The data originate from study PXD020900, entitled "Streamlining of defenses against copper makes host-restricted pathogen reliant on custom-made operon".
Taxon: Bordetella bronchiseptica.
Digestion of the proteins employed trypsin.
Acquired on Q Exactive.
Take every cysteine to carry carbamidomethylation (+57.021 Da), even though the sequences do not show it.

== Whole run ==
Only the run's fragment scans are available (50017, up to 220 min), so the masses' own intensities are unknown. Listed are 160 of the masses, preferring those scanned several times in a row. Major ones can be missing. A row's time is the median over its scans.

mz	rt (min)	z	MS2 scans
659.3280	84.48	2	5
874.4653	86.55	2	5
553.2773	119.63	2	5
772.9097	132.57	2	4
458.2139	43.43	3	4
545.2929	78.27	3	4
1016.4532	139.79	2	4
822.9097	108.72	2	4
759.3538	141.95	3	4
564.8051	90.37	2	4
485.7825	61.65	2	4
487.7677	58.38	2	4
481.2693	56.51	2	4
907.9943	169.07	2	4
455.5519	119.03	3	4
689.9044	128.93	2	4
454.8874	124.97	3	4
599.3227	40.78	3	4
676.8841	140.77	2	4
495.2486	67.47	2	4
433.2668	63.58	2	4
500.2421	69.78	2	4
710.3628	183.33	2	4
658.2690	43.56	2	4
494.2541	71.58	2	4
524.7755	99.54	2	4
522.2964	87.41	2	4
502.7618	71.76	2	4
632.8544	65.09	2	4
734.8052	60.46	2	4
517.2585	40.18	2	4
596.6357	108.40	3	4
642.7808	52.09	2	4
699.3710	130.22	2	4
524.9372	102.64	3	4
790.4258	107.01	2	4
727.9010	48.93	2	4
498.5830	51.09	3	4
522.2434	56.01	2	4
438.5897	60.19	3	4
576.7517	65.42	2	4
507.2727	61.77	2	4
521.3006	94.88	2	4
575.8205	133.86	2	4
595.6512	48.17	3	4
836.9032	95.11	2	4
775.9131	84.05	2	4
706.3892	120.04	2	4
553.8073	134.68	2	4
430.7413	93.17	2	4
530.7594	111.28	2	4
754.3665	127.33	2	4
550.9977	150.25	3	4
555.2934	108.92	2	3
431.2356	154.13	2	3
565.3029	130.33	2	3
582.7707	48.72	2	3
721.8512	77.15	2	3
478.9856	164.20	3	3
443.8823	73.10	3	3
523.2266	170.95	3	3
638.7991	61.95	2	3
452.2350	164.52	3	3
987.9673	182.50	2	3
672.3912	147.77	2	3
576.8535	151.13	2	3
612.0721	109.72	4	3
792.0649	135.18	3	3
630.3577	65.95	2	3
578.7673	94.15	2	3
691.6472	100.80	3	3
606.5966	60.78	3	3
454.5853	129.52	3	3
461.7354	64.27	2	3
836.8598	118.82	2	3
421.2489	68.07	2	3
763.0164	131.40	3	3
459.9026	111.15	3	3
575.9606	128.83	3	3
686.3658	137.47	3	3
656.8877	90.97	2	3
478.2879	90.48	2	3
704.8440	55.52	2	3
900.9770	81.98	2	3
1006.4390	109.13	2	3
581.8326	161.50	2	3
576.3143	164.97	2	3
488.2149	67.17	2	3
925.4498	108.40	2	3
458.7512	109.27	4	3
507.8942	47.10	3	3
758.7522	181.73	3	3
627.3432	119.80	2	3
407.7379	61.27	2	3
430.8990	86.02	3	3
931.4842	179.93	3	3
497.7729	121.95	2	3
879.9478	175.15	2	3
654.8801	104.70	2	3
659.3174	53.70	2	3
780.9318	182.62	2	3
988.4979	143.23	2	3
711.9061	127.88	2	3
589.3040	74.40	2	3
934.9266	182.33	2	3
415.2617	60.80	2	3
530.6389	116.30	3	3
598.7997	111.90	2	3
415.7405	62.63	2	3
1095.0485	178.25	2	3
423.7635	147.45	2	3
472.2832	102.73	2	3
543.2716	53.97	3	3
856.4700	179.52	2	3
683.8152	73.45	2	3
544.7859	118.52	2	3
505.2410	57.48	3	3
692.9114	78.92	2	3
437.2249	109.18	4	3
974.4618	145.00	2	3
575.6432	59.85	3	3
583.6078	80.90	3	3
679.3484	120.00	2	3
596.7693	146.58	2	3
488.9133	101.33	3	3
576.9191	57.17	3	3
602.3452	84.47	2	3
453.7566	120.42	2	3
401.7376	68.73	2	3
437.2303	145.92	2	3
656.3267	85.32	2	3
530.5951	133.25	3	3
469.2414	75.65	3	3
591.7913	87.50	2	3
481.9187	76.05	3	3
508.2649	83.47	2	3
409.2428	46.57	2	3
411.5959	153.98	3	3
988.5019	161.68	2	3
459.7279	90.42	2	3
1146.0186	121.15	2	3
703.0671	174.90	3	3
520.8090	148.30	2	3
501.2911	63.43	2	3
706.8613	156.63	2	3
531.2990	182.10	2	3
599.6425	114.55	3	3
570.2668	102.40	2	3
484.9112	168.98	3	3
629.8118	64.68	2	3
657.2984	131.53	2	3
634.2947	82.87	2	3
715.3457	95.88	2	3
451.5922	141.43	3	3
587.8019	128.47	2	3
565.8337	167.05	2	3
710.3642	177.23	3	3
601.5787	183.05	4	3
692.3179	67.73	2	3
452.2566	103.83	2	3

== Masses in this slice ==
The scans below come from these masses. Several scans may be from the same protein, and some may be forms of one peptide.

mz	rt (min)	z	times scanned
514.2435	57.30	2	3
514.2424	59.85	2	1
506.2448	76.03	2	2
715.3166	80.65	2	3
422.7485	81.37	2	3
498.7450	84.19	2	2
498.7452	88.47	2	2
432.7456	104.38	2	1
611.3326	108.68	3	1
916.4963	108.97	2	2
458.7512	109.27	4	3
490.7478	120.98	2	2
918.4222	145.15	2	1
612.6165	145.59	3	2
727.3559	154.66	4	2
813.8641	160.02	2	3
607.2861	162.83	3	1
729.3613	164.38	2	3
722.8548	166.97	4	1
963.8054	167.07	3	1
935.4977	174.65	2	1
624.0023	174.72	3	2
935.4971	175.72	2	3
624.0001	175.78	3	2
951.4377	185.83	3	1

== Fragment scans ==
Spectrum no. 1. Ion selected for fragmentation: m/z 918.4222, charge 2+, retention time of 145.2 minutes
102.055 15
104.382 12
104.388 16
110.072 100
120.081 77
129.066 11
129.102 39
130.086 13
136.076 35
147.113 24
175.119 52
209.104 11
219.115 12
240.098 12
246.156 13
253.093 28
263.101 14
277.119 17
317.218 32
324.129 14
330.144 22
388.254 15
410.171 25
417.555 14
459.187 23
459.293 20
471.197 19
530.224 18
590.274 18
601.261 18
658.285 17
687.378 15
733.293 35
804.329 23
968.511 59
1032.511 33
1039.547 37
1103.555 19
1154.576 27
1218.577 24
Assignments: 175.119 is y1 +R | 246.156 is y2 +A | 687.378 is y6 | 1032.511 is y9 +PM[Oxidation]T | 1103.555 is y10 +A | 1218.577 is y11 +D | 263.101 is b2 +FD | 410.171 is b3 +F | 733.293 is b6 +AHD | 804.329 is b7 +A | 968.511 is y9-CH4SO | 1039.547 is y10-CH4SO | 1154.576 is y11-CH4SO | 209.104 is AH internal | 253.093 is HD internal | 324.129 is AHD internal | 471.197 is DFAH internal | 102.055 is Imm-E | 110.072 is Imm-H | 120.081 is Imm-F
Likeliest peptide: FDFAHDAPM[Oxidation]TAEQIAR (secure)
Protein: Alanine--tRNA ligase (alaS, Q7WHL6)

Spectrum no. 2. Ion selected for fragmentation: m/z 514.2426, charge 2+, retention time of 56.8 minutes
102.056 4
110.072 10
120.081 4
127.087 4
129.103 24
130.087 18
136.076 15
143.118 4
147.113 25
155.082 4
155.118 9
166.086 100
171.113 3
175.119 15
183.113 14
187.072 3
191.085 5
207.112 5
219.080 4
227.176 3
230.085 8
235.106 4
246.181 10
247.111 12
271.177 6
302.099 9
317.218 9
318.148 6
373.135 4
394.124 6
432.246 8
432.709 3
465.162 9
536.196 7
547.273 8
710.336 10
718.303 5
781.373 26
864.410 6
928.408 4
Assignments: 147.113 is y1 +K | 246.181 is y2 +V | 317.218 is y3 +A | 432.246 is y4 +D | 547.273 is y5 +D | 710.336 is y6 +Y | 781.373 is y7 +A | 928.408 is y8 +M[Oxidation] | 247.111 is b2 +VM[Oxidation] | 318.148 is b3 +A | 129.103 is y1-H2O | 130.087 is y1-NH3 | 864.410 is y8-CH4SO | 183.113 is b2-CH4SO | 718.303 is b7-CH4SO | 302.099 is DDA internal | 394.124 is YDD internal | 465.162 is AYDD internal | 136.076 is Imm-Y
Likeliest peptide: VM[Oxidation]AYDDAVK (secure)
Protein: Alanine--tRNA ligase (alaS, Q7WHL6)

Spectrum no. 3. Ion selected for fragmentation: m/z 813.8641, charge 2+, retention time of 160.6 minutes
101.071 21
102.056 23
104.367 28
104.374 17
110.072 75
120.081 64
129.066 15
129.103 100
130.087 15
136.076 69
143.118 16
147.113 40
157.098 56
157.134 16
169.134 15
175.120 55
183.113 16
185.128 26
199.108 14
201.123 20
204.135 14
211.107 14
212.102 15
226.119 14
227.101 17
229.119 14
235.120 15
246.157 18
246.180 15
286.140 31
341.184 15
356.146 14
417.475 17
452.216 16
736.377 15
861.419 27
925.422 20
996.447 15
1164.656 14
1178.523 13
Assignments: 175.120 is y1 +R | 925.422 is y8 | 157.098 is b2 +GV | 286.140 is b3 +E | 861.419 is y8-CH4SO | 1178.523 is y11-CH4SO | 129.103 is a2 | 101.071 is Imm-Q | 102.056 is Imm-E | 120.081 is Imm-F
Likeliest peptide: GVEVDMAGFEAAM[Oxidation]QR (probable)
Protein: Alanine--tRNA ligase (alaS, Q7WHL6)

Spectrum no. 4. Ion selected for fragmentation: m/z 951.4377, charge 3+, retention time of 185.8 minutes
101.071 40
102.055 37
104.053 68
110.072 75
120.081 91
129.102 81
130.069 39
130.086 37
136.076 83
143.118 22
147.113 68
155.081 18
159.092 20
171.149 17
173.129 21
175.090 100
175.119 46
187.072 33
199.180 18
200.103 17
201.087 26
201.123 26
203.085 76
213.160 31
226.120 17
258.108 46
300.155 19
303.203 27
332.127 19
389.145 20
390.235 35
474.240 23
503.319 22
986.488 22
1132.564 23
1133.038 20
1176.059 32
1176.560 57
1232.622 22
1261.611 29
Assignments: 147.113 is y1 +K | 303.203 is y3 +GV | 390.235 is y4 +S | 503.319 is y5 +L | 986.488 is y18^2+ | 1176.059 is y21^2+ +SYE | 203.085 is b2 +MA | 332.127 is b3 +E | 389.145 is b4 +G | 129.102 is y1-H2O | 130.086 is y1-NH3 | 175.090 is a2 | 173.129 is LS-CO internal | 187.072 is EG internal | 201.087 is AE internal | 201.123 is LS internal | 258.108 is AEG internal | 300.155 is EGL internal | 102.055 is Imm-E | 104.053 is Imm-M | 120.081 is Imm-F | 136.076 is Imm-Y | 1176.560 is y21^2+ isotope
Likeliest peptide: MAEGLSYEGAETRFEGYESLELSGVK (probable)
Protein: Alanine--tRNA ligase (alaS, Q7WHL6)

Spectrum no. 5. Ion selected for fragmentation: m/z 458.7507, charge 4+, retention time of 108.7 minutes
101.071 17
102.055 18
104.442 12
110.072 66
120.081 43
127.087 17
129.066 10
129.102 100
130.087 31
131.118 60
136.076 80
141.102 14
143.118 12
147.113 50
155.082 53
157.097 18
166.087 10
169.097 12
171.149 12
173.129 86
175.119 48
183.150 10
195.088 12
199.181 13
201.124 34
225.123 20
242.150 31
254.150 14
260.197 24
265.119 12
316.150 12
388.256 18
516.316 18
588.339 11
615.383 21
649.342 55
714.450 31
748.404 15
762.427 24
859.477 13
Assignments: 147.113 is y1 +K | 260.197 is y2 +L | 388.256 is y4 +GA | 588.339 is y6 +EA | 242.150 is b2 +IQ | 129.102 is y1-H2O | 130.087 is y1-NH3 | 225.123 is b2-NH3 | 254.150 is PGV internal | 101.071 is Imm-Q | 102.055 is Imm-E | 110.072 is Imm-H | 120.081 is Imm-F
Likeliest peptide: IQPGVFGHHGTLEAGALK (probable)
Protein: Alanine--tRNA ligase (alaS, Q7WHL6)

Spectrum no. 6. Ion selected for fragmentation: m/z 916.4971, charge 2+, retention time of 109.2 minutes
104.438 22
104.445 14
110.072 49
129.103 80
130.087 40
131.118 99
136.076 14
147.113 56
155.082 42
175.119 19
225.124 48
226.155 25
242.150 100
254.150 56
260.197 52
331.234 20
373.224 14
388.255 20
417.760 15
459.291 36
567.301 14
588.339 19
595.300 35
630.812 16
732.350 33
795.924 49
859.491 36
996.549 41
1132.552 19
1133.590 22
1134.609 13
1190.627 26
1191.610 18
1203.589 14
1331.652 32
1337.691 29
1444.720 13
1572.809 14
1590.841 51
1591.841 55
The same neutral mass as scan 5, in a different charge state. Recurring here: that scan's b2, y1, y2, y4 and y6.
Assignments: 147.113 is y1 +K | 260.197 is y2 +L | 331.234 is y3 +A | 388.255 is y4 +G | 459.291 is y5 +A | 588.339 is y6 +E | 859.491 is y9 +GTL | 996.549 is y10 +H | 1133.590 is y11 +H | 567.301 is y11^2+ | 1190.627 is y12 +G | 1337.691 is y13 +F | 1590.841 is y16 +PGV | 795.924 is y16^2+ | 242.150 is b2 +IQ | 1444.720 is b14 | 1572.809 is b16 +GA | 129.103 is y1-H2O | 130.087 is y1-NH3 | 225.124 is b2-NH3 | 155.082 is PG internal | 254.150 is PGV internal | 595.300 is PGVFGH internal | 110.072 is Imm-H | 1591.841 is y16 isotope
Likeliest peptide: IQPGVFGHHGTLEAGALK (secure)
Protein: Alanine--tRNA ligase (alaS, Q7WHL6)

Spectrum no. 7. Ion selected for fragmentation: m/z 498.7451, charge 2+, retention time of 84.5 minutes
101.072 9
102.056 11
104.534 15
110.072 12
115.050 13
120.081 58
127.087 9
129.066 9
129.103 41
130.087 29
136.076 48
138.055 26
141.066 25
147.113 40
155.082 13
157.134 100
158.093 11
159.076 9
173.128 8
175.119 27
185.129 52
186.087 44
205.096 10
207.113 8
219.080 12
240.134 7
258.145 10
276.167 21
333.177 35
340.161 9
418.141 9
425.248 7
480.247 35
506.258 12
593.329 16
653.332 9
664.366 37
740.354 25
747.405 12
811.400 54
Assignments: 147.113 is y1 +K | 333.177 is y3 +GE | 480.247 is y4 +F | 593.329 is y5 +L | 664.366 is y6 +A | 811.400 is y7 +M[Oxidation] | 115.050 is b2 +GG | 186.087 is b3 +A | 129.103 is y1-H2O | 130.087 is y1-NH3 | 258.145 is y2-H2O | 747.405 is y7-CH4SO | 340.161 is b5-CH4SO | 158.093 is a3 | 101.072 is GA-CO internal | 129.066 is GA internal | 157.134 is AL-CO internal | 185.129 is AL internal | 205.096 is FG internal | 219.080 is AM[Oxidation] internal | 102.056 is Imm-E | 120.081 is Imm-F
Likeliest peptide: GGAM[Oxidation]ALFGEK (secure)
Protein: Alanine--tRNA ligase (alaS, Q7WHL6)

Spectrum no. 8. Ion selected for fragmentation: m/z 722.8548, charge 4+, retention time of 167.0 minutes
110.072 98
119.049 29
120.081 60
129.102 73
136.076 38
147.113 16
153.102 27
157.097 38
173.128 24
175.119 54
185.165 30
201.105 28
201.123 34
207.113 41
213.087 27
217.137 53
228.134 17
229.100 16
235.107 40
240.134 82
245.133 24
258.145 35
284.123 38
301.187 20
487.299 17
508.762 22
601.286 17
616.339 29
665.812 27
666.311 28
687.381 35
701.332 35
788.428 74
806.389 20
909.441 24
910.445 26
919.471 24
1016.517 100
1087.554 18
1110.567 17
Assignments: 175.119 is y1 +R | 487.299 is y4 +QIA | 616.339 is y5 +E | 687.381 is y6 +A | 788.428 is y7 +T | 919.471 is y8 +M | 1016.517 is y9 +P | 508.762 is y9^2+ | 1087.554 is y10 +A | 806.389 is y21^3+ | 258.145 is b3 +GSL | 601.286 is b16^3+ | 240.134 is b3-H2O | 666.311 is b7-H2O | 173.128 is SL-CO internal | 201.105 is PM-CO internal | 201.123 is SL internal | 213.087 is DP internal | 229.100 is PM internal | 284.123 is DAP internal | 110.072 is Imm-H | 120.081 is Imm-F
Likeliest peptide: GSLVDPDKTRFDFAHDAPMTAEQIAR (probable)
Protein: Alanine--tRNA ligase (alaS, Q7WHL6)

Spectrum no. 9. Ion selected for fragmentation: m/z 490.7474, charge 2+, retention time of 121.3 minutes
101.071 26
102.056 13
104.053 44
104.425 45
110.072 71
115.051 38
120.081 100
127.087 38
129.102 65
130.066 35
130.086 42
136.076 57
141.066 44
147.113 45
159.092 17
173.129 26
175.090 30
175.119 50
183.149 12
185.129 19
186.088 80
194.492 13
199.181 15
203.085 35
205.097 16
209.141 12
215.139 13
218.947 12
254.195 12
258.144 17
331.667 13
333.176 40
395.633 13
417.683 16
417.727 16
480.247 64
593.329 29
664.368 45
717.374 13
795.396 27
Against scan 7, this peptide measures about 16.00 Da lighter. The peaks in common include scan 7's b2, b3, y1, y3, y4, y5 and y6.
Assignments: 147.113 is y1 +K | 333.176 is y3 +GE | 480.247 is y4 +F | 593.329 is y5 +L | 664.368 is y6 +A | 115.051 is b2 +GG | 186.088 is b3 +A | 129.102 is y1-H2O | 130.086 is y1-NH3 | 258.144 is y2-H2O | 175.090 is AM-CO internal | 185.129 is AL internal | 203.085 is AM internal | 205.097 is FG internal | 102.056 is Imm-E | 104.053 is Imm-M | 120.081 is Imm-F
Likeliest peptide: GGAMALFGEK (secure)
Protein: Alanine--tRNA ligase (alaS, Q7WHL6)

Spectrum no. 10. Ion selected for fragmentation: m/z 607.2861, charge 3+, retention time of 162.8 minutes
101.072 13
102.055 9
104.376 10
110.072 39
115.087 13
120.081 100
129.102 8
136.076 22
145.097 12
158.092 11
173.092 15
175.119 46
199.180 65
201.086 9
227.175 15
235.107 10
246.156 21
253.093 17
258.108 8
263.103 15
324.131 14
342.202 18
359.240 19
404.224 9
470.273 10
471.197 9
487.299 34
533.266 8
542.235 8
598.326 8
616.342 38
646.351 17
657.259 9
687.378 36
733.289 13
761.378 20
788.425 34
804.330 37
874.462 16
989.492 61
Relative to scan 1, this peptide measures about 15.99 Da lighter. The peaks in common include that scan's b2, b6, b7, y1, y2 and y6.
Assignments: 175.119 is y1 +R | 246.156 is y2 +A | 359.240 is y3 +I | 487.299 is y4 +Q | 616.342 is y5 +E | 687.378 is y6 +A | 788.425 is y7 +T | 263.103 is b2 +FD | 733.289 is b6 | 804.330 is b7 +A | 158.092 is y1-NH3 | 470.273 is y4-NH3 | 598.326 is y5-H2O | 235.107 is a2 | 145.097 is TA-CO internal | 173.092 is TA internal | 201.086 is AE internal | 253.093 is HD internal | 258.108 is EQ internal | 324.131 is AHD internal | 471.197 is DFAH internal | 101.072 is Imm-Q | 102.055 is Imm-E | 110.072 is Imm-H | 120.081 is Imm-F
Likeliest peptide: FDFAHDAPMTAEQIAR (secure)
Protein: Alanine--tRNA ligase (alaS, Q7WHL6)

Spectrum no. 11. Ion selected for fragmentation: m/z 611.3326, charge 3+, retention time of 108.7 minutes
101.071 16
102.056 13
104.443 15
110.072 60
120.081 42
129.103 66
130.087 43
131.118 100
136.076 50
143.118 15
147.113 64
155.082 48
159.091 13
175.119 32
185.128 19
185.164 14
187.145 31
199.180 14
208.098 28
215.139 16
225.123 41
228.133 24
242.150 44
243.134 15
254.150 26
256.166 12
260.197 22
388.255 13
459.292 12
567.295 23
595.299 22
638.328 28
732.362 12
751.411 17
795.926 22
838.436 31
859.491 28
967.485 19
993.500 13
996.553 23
Same neutral mass as scan 5, in a different charge state and at about the same time. Shared peaks include that scan's b2, y1, y2 and y4.
Assignments: 147.113 is y1 +K | 260.197 is y2 +L | 388.255 is y4 +GA | 459.292 is y5 +A | 859.491 is y9 | 996.553 is y10 +H | 795.926 is y16^2+ | 242.150 is b2 +IQ | 129.103 is y1-H2O | 130.087 is y1-NH3 | 225.123 is b2-NH3 | 254.150 is PGV internal | 595.299 is PGVFGH internal | 101.071 is Imm-Q | 102.056 is Imm-E | 110.072 is Imm-H | 120.081 is Imm-F
Likeliest peptide: IQPGVFGHHGTLEAGALK (probable)
Protein: Alanine--tRNA ligase (alaS, Q7WHL6)

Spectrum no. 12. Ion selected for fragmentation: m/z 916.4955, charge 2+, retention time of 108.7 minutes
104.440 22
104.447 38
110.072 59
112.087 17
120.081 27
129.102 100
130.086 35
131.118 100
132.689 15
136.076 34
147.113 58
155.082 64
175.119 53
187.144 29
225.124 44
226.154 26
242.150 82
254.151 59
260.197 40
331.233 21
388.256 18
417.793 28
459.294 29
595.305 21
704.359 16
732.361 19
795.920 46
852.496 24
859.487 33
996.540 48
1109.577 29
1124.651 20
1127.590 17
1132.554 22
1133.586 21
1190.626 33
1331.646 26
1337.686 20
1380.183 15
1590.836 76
Same neutral mass as scan 11, in a different charge state and at about the same time. The peaks in common include scan 11's b2, y1, y2, y4, y5, y9, y10 and y16^2+.
Assignments: 147.113 is y1 +K | 260.197 is y2 +L | 331.233 is y3 +A | 388.256 is y4 +G | 459.294 is y5 +A | 859.487 is y9 | 996.540 is y10 +H | 1133.586 is y11 +H | 1190.626 is y12 +G | 1337.686 is y13 +F | 1590.836 is y16 +PGV | 795.920 is y16^2+ | 242.150 is b2 +IQ | 129.102 is y1-H2O | 130.086 is y1-NH3 | 225.124 is b2-NH3 | 155.082 is PG internal | 254.151 is PGV internal | 110.072 is Imm-H | 120.081 is Imm-F
Likeliest peptide: IQPGVFGHHGTLEAGALK (secure)
Protein: Alanine--tRNA ligase (alaS, Q7WHL6)

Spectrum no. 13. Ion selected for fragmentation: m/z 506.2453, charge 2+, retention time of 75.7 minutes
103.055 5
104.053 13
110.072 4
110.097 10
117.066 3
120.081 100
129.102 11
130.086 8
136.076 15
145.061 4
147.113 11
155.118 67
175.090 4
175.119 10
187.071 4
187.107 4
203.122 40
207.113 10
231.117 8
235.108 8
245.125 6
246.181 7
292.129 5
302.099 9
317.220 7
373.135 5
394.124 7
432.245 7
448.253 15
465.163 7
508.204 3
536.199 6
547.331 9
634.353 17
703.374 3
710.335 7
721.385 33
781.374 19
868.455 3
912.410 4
Relative to scan 2, this peptide measures about 15.99 Da lighter. The peaks in common include scan 2's y1, y2, y3, y4, y6 and y7. Moved by the same mass: scan 2's b2 to 231.117, y8 to 912.410.
Assignments: 147.113 is y1 +K | 246.181 is y2 +V | 317.220 is y3 +A | 432.245 is y4 +D | 710.335 is y6 +YD | 781.374 is y7 +A | 912.410 is y8 +M | 231.117 is b2 +VM | 129.102 is y1-H2O | 130.086 is y1-NH3 | 203.122 is a2 | 302.099 is DDA internal | 394.124 is YDD internal | 465.163 is AYDD internal | 104.053 is Imm-M | 136.076 is Imm-Y
Likeliest peptide: VMAYDDAVK (secure)
Protein: Alanine--tRNA ligase (alaS, Q7WHL6)

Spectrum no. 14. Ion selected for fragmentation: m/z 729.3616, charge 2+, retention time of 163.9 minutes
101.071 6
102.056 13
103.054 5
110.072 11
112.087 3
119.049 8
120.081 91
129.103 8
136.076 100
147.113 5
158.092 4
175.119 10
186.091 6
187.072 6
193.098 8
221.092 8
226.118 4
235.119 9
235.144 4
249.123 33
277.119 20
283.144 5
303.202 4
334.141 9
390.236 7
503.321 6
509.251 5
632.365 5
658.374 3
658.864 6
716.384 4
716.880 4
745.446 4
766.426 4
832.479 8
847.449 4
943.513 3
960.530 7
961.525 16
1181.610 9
Relative to scan 4, this peptide measures about 1394.58 Da lighter. Recurring here: scan 4's y1, y3, y4 and y5.
Assignments: 147.113 is y1 +K | 303.202 is y3 +GV | 390.236 is y4 +S | 503.321 is y5 +L | 632.365 is y6 +E | 745.446 is y7 +L | 832.479 is y8 +S | 961.525 is y9 +E | 1181.610 is y11 +GY | 277.119 is b2 +FE | 334.141 is b3 +G | 129.103 is y1-H2O | 943.513 is y9-H2O | 249.123 is a2 | 187.072 is EG internal | 193.098 is GY-CO internal | 221.092 is GY internal | 102.056 is Imm-E | 120.081 is Imm-F | 136.076 is Imm-Y
Likeliest peptide: FEGYESLELSGVK (secure)
Protein: Alanine--tRNA ligase (alaS, Q7WHL6)

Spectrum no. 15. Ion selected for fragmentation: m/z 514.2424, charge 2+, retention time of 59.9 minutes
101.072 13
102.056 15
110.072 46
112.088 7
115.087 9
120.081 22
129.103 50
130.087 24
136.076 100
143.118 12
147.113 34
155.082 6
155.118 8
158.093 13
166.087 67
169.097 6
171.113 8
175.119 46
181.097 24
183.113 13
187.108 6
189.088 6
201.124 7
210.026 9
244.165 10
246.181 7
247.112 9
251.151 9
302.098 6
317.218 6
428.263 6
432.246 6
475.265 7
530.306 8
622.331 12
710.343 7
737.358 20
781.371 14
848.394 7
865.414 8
Same precursor as scan 2, but 3 min later. Recurring here: scan 2's b2, y1, y2, y3, y4, y6 and y7.
Assignments: 147.113 is y1 +K | 246.181 is y2 +V | 317.218 is y3 +A | 432.246 is y4 +D | 710.343 is y6 +YD | 781.371 is y7 +A | 247.112 is b2 +VM[Oxidation] | 129.103 is y1-H2O | 130.087 is y1-NH3 | 183.113 is b2-CH4SO | 302.098 is DDA internal | 136.076 is Imm-Y
Likeliest peptide: VM[Oxidation]AYDDAVK (secure)
Protein: Alanine--tRNA ligase (alaS, Q7WHL6)
Probable co-eluting peptide: YQDFAQTR (2+, m/z 514.74): 175.119 is y1 | 475.265 is y4 | 622.331 is y5 | 737.358 is y6 | 865.414 is y7

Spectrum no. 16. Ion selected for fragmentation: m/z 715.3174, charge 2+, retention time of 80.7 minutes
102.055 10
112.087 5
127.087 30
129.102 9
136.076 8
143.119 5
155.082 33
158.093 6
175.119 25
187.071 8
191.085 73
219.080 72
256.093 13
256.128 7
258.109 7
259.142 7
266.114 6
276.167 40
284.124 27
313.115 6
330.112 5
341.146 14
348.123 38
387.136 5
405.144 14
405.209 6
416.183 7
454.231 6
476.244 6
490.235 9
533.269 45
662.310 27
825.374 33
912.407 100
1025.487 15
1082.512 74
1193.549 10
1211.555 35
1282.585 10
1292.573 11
Assignments: 175.119 is y1 +R | 276.167 is y2 +T | 405.209 is y3 +E | 476.244 is y4 +A | 533.269 is y5 +G | 662.310 is y6 +E | 825.374 is y7 +Y | 912.407 is y8 +S | 1025.487 is y9 +L | 1082.512 is y10 +G | 1211.555 is y11 +E | 1282.585 is y12 +A | 219.080 is b2 +M[Oxidation]A | 348.123 is b3 +E | 405.144 is b4 +G | 158.093 is y1-NH3 | 259.142 is y2-NH3 | 1193.549 is y11-H2O | 155.082 is b2-CH4SO | 284.124 is b3-CH4SO | 330.112 is b3-H2O | 341.146 is b4-CH4SO | 387.136 is b4-H2O | 454.231 is b5-CH4SO | 191.085 is a2 | 187.071 is EG internal | 258.109 is AEG internal | 102.055 is Imm-E | 112.087 is Imm-R-NH3 | 136.076 is Imm-Y
Likeliest peptide: M[Oxidation]AEGLSYEGAETR (secure)
Protein: Alanine--tRNA ligase (alaS, Q7WHL6)

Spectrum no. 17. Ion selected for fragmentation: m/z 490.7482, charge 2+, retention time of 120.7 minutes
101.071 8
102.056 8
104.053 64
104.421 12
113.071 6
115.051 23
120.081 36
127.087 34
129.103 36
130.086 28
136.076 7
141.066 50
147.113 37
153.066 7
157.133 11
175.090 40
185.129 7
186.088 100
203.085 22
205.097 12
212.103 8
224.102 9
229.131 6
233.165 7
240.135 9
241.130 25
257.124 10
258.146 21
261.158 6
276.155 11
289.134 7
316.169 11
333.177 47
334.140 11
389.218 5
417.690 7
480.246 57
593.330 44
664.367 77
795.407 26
Same precursor as scan 9. Recurring here: that scan's b2, b3, y1, y3, y4, y5 and y6.
Assignments: 147.113 is y1 +K | 276.155 is y2 +E | 333.177 is y3 +G | 480.246 is y4 +F | 593.330 is y5 +L | 664.367 is y6 +A | 795.407 is y7 +M | 115.051 is b2 +GG | 186.088 is b3 +A | 129.103 is y1-H2O | 130.086 is y1-NH3 | 258.146 is y2-H2O | 157.133 is AL-CO internal | 175.090 is AM-CO internal | 185.129 is AL internal | 203.085 is AM internal | 205.097 is FG internal | 233.165 is LF-CO internal | 261.158 is LF internal | 316.169 is MAL internal | 334.140 is FGE internal | 389.218 is ALFG internal | 102.056 is Imm-E | 104.053 is Imm-M | 120.081 is Imm-F
Likeliest peptide: GGAMALFGEK (secure)
Protein: Alanine--tRNA ligase (alaS, Q7WHL6)

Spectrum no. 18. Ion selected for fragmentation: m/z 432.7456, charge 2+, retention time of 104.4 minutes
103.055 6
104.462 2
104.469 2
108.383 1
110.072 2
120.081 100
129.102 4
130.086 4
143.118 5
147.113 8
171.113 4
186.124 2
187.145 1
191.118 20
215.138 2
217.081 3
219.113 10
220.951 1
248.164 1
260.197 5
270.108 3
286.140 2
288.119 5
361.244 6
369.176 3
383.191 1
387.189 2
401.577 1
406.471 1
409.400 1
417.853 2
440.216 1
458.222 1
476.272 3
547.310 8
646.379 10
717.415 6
Assignments: 147.113 is y1 +K | 260.197 is y2 +L | 361.244 is y3 +T | 476.272 is y4 +D | 547.310 is y5 +A | 646.379 is y6 +V | 717.415 is y7 +A | 219.113 is b2 +FA | 129.102 is y1-H2O | 130.086 is y1-NH3 | 191.118 is a2 | 143.118 is AV-CO internal | 171.113 is AV internal | 187.145 is TL-CO internal | 215.138 is TL internal | 217.081 is DT internal | 270.108 is ADT-H2O internal | 286.140 is VAD internal | 288.119 is ADT internal | 387.189 is VADT internal | 120.081 is Imm-F
Likeliest peptide: FAVADTLK (secure)
Protein: Alanine--tRNA ligase (alaS, Q7WHL6)

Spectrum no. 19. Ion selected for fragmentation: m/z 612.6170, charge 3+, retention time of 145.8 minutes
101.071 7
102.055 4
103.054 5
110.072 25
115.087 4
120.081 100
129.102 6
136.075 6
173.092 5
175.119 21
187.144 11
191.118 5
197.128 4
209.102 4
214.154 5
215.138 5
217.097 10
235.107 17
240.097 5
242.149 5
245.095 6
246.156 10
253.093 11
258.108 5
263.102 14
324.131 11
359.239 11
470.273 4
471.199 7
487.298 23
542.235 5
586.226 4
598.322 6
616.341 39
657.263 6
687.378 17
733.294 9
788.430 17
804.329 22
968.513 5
Same neutral mass as scan 1, at another charge. Shared peaks include scan 1's b2, b6, b7, y1, y2 and y6.
Assignments: 175.119 is y1 +R | 246.156 is y2 +A | 359.239 is y3 +I | 487.298 is y4 +Q | 616.341 is y5 +E | 687.378 is y6 +A | 788.430 is y7 +T | 263.102 is b2 +FD | 733.294 is b6 | 804.329 is b7 +A | 470.273 is y4-NH3 | 968.513 is y9-CH4SO | 245.095 is b2-H2O | 235.107 is a2 | 173.092 is TA internal | 209.102 is AH internal | 214.154 is QI-CO internal | 240.097 is EQ-H2O internal | 242.149 is QI internal | 253.093 is HD internal | 258.108 is EQ internal | 324.131 is AHD internal | 471.199 is DFAH internal | 101.071 is Imm-Q | 102.055 is Imm-E | 110.072 is Imm-H | 120.081 is Imm-F
Likeliest peptide: FDFAHDAPM[Oxidation]TAEQIAR (secure)
Protein: Alanine--tRNA ligase (alaS, Q7WHL6)

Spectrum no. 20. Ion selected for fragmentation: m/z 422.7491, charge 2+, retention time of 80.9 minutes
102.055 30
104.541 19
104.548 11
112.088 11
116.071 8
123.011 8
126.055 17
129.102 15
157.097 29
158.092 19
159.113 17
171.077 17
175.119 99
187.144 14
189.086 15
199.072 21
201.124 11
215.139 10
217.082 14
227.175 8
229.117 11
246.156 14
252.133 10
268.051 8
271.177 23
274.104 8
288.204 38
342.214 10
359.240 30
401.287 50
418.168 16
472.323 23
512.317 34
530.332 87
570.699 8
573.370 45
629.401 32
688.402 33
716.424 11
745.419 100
Assignments: 175.119 is y1 +R | 246.156 is y2 +A | 359.240 is y3 +L | 472.323 is y4 +L | 573.370 is y5 +T | 688.402 is y6 +D | 745.419 is y7 +G | 157.097 is b2 +VG | 158.092 is y1-NH3 | 342.214 is y3-NH3 | 129.102 is a2 | 187.144 is TL-CO internal | 189.086 is DT-CO internal | 199.072 is DT-H2O internal | 215.139 is TL internal | 217.082 is DT internal | 227.175 is LL internal | 274.104 is GDT internal | 112.088 is Imm-R-NH3
Likeliest peptide: VGDTLLAR (secure)
Protein: Alanine--tRNA ligase (alaS, Q7WHL6)

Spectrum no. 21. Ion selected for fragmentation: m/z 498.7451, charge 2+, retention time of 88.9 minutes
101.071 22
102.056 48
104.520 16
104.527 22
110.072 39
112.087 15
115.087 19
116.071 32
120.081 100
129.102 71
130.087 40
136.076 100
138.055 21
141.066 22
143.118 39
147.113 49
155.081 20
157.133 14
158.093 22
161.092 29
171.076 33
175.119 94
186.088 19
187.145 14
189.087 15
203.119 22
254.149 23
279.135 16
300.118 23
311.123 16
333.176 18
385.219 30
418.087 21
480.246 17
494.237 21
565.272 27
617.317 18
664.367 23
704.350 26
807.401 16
The same precursor as scan 7, but 4 min later. The peaks in common include scan 7's b3, y1, y3, y4 and y6.
Assignments: 147.113 is y1 +K | 333.176 is y3 +GE | 480.246 is y4 +F | 664.367 is y6 +AL | 186.088 is b3 +GGA | 129.102 is y1-H2O | 130.087 is y1-NH3 | 158.093 is a3 | 102.056 is Imm-E | 120.081 is Imm-F
Likeliest peptide: GGAM[Oxidation]ALFGEK (secure)
Protein: Alanine--tRNA ligase (alaS, Q7WHL6)

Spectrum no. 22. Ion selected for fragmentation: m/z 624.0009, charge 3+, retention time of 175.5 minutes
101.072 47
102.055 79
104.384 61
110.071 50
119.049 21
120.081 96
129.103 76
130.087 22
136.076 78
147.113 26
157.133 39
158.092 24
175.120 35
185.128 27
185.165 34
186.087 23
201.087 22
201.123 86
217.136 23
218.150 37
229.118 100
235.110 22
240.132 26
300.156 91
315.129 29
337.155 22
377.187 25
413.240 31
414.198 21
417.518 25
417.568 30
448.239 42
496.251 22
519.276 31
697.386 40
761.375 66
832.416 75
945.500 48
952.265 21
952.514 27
Assignments: 147.113 is y1 +K | 218.150 is y2 +A | 448.239 is y4 +TE | 519.276 is y5 +A | 761.375 is y7 +NQ | 832.416 is y8 +A | 945.500 is y9 +L | 229.118 is b2 +VE | 300.156 is b3 +A | 413.240 is b4 +I | 697.386 is b7 +VNA | 129.103 is y1-H2O | 130.087 is y1-NH3 | 201.123 is a2 | 157.133 is AI-CO internal | 158.092 is NA-CO internal | 185.128 is AI internal | 186.087 is NA internal | 201.087 is EA internal | 315.129 is NAE internal | 414.198 is VNAE internal | 101.072 is Imm-Q | 102.055 is Imm-E
Likeliest peptide: VEAIVNAEVLANQATEAK (secure)
Protein: Alanine--tRNA ligase (alaS, Q7WHL6)

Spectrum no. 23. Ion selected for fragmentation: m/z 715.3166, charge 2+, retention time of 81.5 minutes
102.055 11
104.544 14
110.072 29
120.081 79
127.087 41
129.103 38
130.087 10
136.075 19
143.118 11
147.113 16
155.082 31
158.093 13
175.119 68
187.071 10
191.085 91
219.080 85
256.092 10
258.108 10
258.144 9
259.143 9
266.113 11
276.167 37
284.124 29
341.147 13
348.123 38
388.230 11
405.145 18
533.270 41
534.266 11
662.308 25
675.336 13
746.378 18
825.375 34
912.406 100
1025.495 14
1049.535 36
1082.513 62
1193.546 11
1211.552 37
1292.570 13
The same precursor as scan 16. The peaks in common include scan 16's y2, y5, y6, y7, y8, y9, y10 and y11.
Assignments: 175.119 is y1 +R | 276.167 is y2 +T | 533.270 is y5 +GAE | 662.308 is y6 +E | 825.375 is y7 +Y | 912.406 is y8 +S | 1025.495 is y9 +L | 1082.513 is y10 +G | 1211.552 is y11 +E | 219.080 is b2 +M[Oxidation]A | 348.123 is b3 +E | 405.145 is b4 +G | 158.093 is y1-NH3 | 259.143 is y2-NH3 | 1193.546 is y11-H2O | 155.082 is b2-CH4SO | 284.124 is b3-CH4SO | 341.147 is b4-CH4SO | 191.085 is a2 | 187.071 is EG internal | 258.108 is AEG internal | 258.144 is GLS internal | 102.055 is Imm-E | 136.075 is Imm-Y
Likeliest peptide: M[Oxidation]AEGLSYEGAETR (secure)
Protein: Alanine--tRNA ligase (alaS, Q7WHL6)

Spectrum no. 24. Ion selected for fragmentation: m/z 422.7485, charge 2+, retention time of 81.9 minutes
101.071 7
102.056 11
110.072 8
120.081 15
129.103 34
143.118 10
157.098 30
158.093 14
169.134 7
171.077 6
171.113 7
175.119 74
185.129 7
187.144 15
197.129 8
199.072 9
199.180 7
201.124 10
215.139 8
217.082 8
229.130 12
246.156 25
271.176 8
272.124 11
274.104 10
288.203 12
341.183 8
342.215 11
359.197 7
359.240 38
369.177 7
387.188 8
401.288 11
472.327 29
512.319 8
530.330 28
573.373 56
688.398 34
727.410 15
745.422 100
Same precursor as scan 20. Shared peaks include scan 20's b2, y1, y2, y3, y4, y5, y6 and y7.
Assignments: 175.119 is y1 +R | 246.156 is y2 +A | 359.240 is y3 +L | 472.327 is y4 +L | 573.373 is y5 +T | 688.398 is y6 +D | 745.422 is y7 +G | 157.098 is b2 +VG | 272.124 is b3 +D | 158.093 is y1-NH3 | 229.130 is y2-NH3 | 342.215 is y3-NH3 | 727.410 is y7-H2O | 129.103 is a2 | 185.129 is LA internal | 187.144 is TL-CO internal | 197.129 is TL-H2O internal | 199.072 is DT-H2O internal | 215.139 is TL internal | 217.082 is DT internal | 274.104 is GDT internal | 387.188 is GDTL internal
Likeliest peptide: VGDTLLAR (secure)
Protein: Alanine--tRNA ligase (alaS, Q7WHL6)

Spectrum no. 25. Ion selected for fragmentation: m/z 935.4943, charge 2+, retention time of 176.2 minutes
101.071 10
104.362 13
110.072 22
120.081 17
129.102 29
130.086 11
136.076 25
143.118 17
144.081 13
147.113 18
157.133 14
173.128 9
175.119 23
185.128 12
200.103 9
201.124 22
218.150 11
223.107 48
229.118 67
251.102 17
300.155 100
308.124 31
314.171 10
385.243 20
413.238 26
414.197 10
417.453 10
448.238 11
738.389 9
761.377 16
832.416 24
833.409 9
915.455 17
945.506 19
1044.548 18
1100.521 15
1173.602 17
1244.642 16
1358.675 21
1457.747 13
Same neutral mass as scan 22, in a different charge state. The peaks in common include scan 22's b3, b4, y1, y2, y4, y7, y8 and y9.
Assignments: 147.113 is y1 +K | 218.150 is y2 +A | 448.238 is y4 +TE | 761.377 is y7 +NQA | 832.416 is y8 +A | 945.506 is y9 +L | 1044.548 is y10 +V | 1173.602 is y11 +E | 1244.642 is y12 +A | 1358.675 is y13 +N | 1457.747 is y14 +V | 229.118 is b2 +VE | 300.155 is b3 +A | 413.238 is b4 +I | 129.102 is y1-H2O | 130.086 is y1-NH3 | 201.124 is a2 | 385.243 is a4 | 157.133 is AI-CO internal | 185.128 is AI internal | 200.103 is QA internal | 314.171 is EAI internal | 414.197 is VNAE internal | 101.071 is Imm-Q
Likeliest peptide: VEAIVNAEVLANQATEAK (probable)
Protein: Alanine--tRNA ligase (alaS, Q7WHL6)

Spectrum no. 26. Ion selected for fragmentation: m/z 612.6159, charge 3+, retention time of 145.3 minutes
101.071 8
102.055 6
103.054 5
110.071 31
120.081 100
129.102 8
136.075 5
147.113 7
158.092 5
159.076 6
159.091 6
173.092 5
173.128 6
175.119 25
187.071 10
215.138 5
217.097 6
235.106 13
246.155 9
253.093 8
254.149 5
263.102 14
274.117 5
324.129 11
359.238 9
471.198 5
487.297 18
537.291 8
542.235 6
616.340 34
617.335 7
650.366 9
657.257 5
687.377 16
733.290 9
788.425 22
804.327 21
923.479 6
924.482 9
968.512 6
Same precursor as scan 19. Shared peaks include scan 19's b7, y1, y2, y3, y4, y5, y6 and y7.
Assignments: 175.119 is y1 +R | 246.155 is y2 +A | 359.238 is y3 +I | 487.297 is y4 +Q | 616.340 is y5 +E | 687.377 is y6 +A | 788.425 is y7 +T | 263.102 is b2 +FD | 733.290 is b6 | 804.327 is b7 +A | 158.092 is y1-NH3 | 968.512 is y9-CH4SO | 235.106 is a2 | 159.076 is DA-CO internal | 173.092 is TA internal | 187.071 is DA internal | 253.093 is HD internal | 324.129 is AHD internal | 471.198 is DFAH internal | 101.071 is Imm-Q | 102.055 is Imm-E | 110.071 is Imm-H | 120.081 is Imm-F
Likeliest peptide: FDFAHDAPM[Oxidation]TAEQIAR (secure)
Protein: Alanine--tRNA ligase (alaS, Q7WHL6)

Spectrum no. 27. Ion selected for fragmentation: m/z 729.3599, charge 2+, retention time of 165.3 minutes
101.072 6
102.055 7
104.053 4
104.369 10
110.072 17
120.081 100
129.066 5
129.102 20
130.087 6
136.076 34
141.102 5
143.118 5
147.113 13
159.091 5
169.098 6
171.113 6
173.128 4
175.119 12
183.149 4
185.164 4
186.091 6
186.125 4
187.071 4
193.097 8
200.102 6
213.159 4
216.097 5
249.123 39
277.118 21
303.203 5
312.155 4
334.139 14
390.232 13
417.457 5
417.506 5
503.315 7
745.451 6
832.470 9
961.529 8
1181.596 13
Same precursor as scan 14. Shared peaks include that scan's y1, y3, y4, y5, y7, y8, y9 and y11.
Assignments: 147.113 is y1 +K | 303.203 is y3 +GV | 390.232 is y4 +S | 503.315 is y5 +L | 745.451 is y7 +LE | 832.470 is y8 +S | 961.529 is y9 +E | 1181.596 is y11 +GY | 277.118 is b2 +FE | 334.139 is b3 +G | 129.102 is y1-H2O | 130.087 is y1-NH3 | 249.123 is a2 | 187.071 is EG internal | 102.055 is Imm-E | 120.081 is Imm-F | 136.076 is Imm-Y
Likeliest peptide: FEGYESLELSGVK (secure)
Protein: Alanine--tRNA ligase (alaS, Q7WHL6)

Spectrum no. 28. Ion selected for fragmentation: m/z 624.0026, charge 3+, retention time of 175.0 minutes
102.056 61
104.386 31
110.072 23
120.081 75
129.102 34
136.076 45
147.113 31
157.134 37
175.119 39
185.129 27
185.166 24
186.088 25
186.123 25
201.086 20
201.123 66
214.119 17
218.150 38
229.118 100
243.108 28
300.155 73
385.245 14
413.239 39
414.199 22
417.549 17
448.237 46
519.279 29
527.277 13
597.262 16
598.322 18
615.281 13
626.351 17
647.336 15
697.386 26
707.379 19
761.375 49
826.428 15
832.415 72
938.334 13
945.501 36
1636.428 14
Same precursor as scan 22. Recurring here: that scan's b7, y1, y2, y4, y5, y7, y8 and y9.
Assignments: 147.113 is y1 +K | 218.150 is y2 +A | 448.237 is y4 +TE | 519.279 is y5 +A | 647.336 is y6 +Q | 761.375 is y7 +N | 832.415 is y8 +A | 945.501 is y9 +L | 229.118 is b2 +VE | 300.155 is b3 +A | 413.239 is b4 +I | 626.351 is b6 +VN | 697.386 is b7 +A | 826.428 is b8 +E | 129.102 is y1-H2O | 201.123 is a2 | 385.245 is a4 | 157.134 is AI-CO internal | 185.129 is AI internal | 186.088 is NA internal | 186.123 is VN-CO internal | 201.086 is EA internal | 214.119 is VN internal | 243.108 is NQ internal | 414.199 is VNAE internal | 102.056 is Imm-E
Likeliest peptide: VEAIVNAEVLANQATEAK (secure)
Protein: Alanine--tRNA ligase (alaS, Q7WHL6)

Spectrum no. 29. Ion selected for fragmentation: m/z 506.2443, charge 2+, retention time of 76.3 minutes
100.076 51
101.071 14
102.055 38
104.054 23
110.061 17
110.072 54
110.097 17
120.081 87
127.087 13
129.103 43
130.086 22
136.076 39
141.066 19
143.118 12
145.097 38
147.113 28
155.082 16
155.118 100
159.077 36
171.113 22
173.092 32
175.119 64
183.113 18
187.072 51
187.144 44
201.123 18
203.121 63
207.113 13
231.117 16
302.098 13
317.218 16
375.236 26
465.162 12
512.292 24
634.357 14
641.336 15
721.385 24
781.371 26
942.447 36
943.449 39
Same precursor as scan 13. The peaks in common include that scan's b2, y1, y3 and y7.
Assignments: 147.113 is y1 +K | 317.218 is y3 +AV | 781.371 is y7 | 231.117 is b2 +VM | 129.103 is y1-H2O | 130.086 is y1-NH3 | 203.121 is a2 | 104.054 is Imm-M | 136.076 is Imm-Y
Likeliest peptide: VMAYDDAVK (probable)
Protein: Alanine--tRNA ligase (alaS, Q7WHL6)

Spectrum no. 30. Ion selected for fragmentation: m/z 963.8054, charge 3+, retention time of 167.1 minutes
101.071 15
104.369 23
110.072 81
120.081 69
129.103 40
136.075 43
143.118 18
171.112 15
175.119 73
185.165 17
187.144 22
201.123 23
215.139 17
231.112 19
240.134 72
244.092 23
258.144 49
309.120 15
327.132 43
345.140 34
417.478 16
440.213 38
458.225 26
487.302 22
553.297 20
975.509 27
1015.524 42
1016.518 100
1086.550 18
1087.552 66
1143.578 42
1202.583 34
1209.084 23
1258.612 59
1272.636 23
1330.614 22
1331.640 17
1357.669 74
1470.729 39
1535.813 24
Assignments: 175.119 is y1 +R | 487.302 is y4 +QIA | 1016.518 is y9 | 1087.552 is y10 +A | 1202.583 is y11 +D | 1209.084 is y21^2+ | 258.144 is b3 +GSL | 1331.640 is b12 | 240.134 is b3-H2O | 201.123 is SL internal | 101.071 is Imm-Q | 110.072 is Imm-H | 120.081 is Imm-F
Likeliest peptide: GSLVDPDKTRFDFAHDAPMTAEQIAR as its M+1 isotope (probable)
Protein: Alanine--tRNA ligase (alaS, Q7WHL6)

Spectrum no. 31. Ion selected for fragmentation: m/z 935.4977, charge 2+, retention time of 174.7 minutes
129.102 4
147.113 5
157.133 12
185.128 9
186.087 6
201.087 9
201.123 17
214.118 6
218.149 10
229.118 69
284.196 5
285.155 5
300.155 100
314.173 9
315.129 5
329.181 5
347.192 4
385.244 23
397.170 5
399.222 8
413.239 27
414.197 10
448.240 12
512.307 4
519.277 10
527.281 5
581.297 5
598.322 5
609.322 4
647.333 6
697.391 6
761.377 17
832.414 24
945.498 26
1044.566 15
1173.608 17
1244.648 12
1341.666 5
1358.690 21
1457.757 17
Same neutral mass as scan 22, in a different charge state. Recurring here: scan 22's b7, y1, y2, y4, y5, y7, y8 and y9.
Assignments: 147.113 is y1 +K | 218.149 is y2 +A | 347.192 is y3 +E | 448.240 is y4 +T | 519.277 is y5 +A | 647.333 is y6 +Q | 761.377 is y7 +N | 832.414 is y8 +A | 945.498 is y9 +L | 1044.566 is y10 +V | 1173.608 is y11 +E | 1244.648 is y12 +A | 1358.690 is y13 +N | 1457.757 is y14 +V | 229.118 is b2 +VE | 300.155 is b3 +A | 413.239 is b4 +I | 512.307 is b5 +V | 697.391 is b7 +NA | 129.102 is y1-H2O | 329.181 is y3-H2O | 1341.666 is y13-NH3 | 609.322 is b6-NH3 | 201.123 is a2 | 385.244 is a4 | 157.133 is AI-CO internal | 185.128 is AI internal | 186.087 is NA internal | 201.087 is EA internal | 214.118 is VN internal | 284.196 is AIV internal | 285.155 is VNA internal | 314.173 is EAI internal | 315.129 is NAE internal | 414.197 is VNAE internal
Likeliest peptide: VEAIVNAEVLANQATEAK (secure)
Protein: Alanine--tRNA ligase (alaS, Q7WHL6)

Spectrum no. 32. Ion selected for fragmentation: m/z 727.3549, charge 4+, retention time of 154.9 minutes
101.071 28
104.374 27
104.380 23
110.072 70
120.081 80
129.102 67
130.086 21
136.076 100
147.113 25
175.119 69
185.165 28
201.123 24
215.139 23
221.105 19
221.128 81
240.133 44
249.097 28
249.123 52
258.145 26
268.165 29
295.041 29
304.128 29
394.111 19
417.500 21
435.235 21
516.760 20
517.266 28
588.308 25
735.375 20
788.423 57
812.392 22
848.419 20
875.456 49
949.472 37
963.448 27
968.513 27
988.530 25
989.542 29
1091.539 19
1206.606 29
Assignments: 175.119 is y1 +R | 788.423 is y7 | 516.760 is y9^2+ +PM[Oxidation] | 258.145 is b3 +GSL | 517.266 is b14^3+ | 968.513 is y9-CH4SO | 240.133 is b3-H2O | 101.071 is Imm-Q | 110.072 is Imm-H | 120.081 is Imm-F
Likeliest peptide: GSLVDPDKTRFDFAHDAPM[Oxidation]TAEQIAR as its M+2 isotope (uncertain)
Protein: Alanine--tRNA ligase (alaS, Q7WHL6), if the peptide is right

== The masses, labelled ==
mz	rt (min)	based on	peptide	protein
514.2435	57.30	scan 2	VM[Oxidation]AYDDAVK	alaS
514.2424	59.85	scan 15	VM[Oxidation]AYDDAVK	alaS
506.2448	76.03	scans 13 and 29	VMAYDDAVK	alaS
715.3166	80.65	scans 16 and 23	M[Oxidation]AEGLSYEGAETR	alaS
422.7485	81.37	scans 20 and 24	VGDTLLAR	alaS
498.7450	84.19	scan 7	GGAM[Oxidation]ALFGEK	alaS
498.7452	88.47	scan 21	GGAM[Oxidation]ALFGEK	alaS
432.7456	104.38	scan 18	FAVADTLK	alaS
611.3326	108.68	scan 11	IQPGVFGHHGTLEAGALK	alaS
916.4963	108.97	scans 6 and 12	IQPGVFGHHGTLEAGALK	alaS
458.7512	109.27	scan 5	IQPGVFGHHGTLEAGALK	alaS
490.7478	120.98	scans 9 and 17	GGAMALFGEK	alaS
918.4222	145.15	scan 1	FDFAHDAPM[Oxidation]TAEQIAR	alaS
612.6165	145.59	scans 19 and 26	FDFAHDAPM[Oxidation]TAEQIAR	alaS
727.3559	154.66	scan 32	GSLVDPDKTRFDFAHDAPM[Oxidation]TAEQIAR as its M+2 isotope (uncertain)	alaS, if the peptide is right
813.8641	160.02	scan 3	GVEVDMAGFEAAM[Oxidation]QR	alaS
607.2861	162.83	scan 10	FDFAHDAPMTAEQIAR	alaS
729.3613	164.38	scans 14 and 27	FEGYESLELSGVK	alaS
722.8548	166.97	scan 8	GSLVDPDKTRFDFAHDAPMTAEQIAR	alaS
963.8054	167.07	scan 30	GSLVDPDKTRFDFAHDAPMTAEQIAR as its M+1 isotope	alaS
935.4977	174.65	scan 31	VEAIVNAEVLANQATEAK	alaS
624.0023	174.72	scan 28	VEAIVNAEVLANQATEAK	alaS
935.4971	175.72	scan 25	VEAIVNAEVLANQATEAK	alaS
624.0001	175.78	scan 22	VEAIVNAEVLANQATEAK	alaS
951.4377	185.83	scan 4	MAEGLSYEGAETRFEGYESLELSGVK	alaS

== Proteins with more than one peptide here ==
- Scans 1, 2, 3, 4, 5, 6, 7, 8, 9, 10, 11, 12, 13, 14, 15, 16, 17, 18, 19, 20, 21, 22, 23, 24, 25, 26, 27, 28, 29, 30 and 31: 12 peptides of Alanine--tRNA ligase (alaS, Q7WHL6). These scans cover residues 414-428, 441-466, 516-549 and 584-646 of its 874 residues. Scan 32 may belong here too.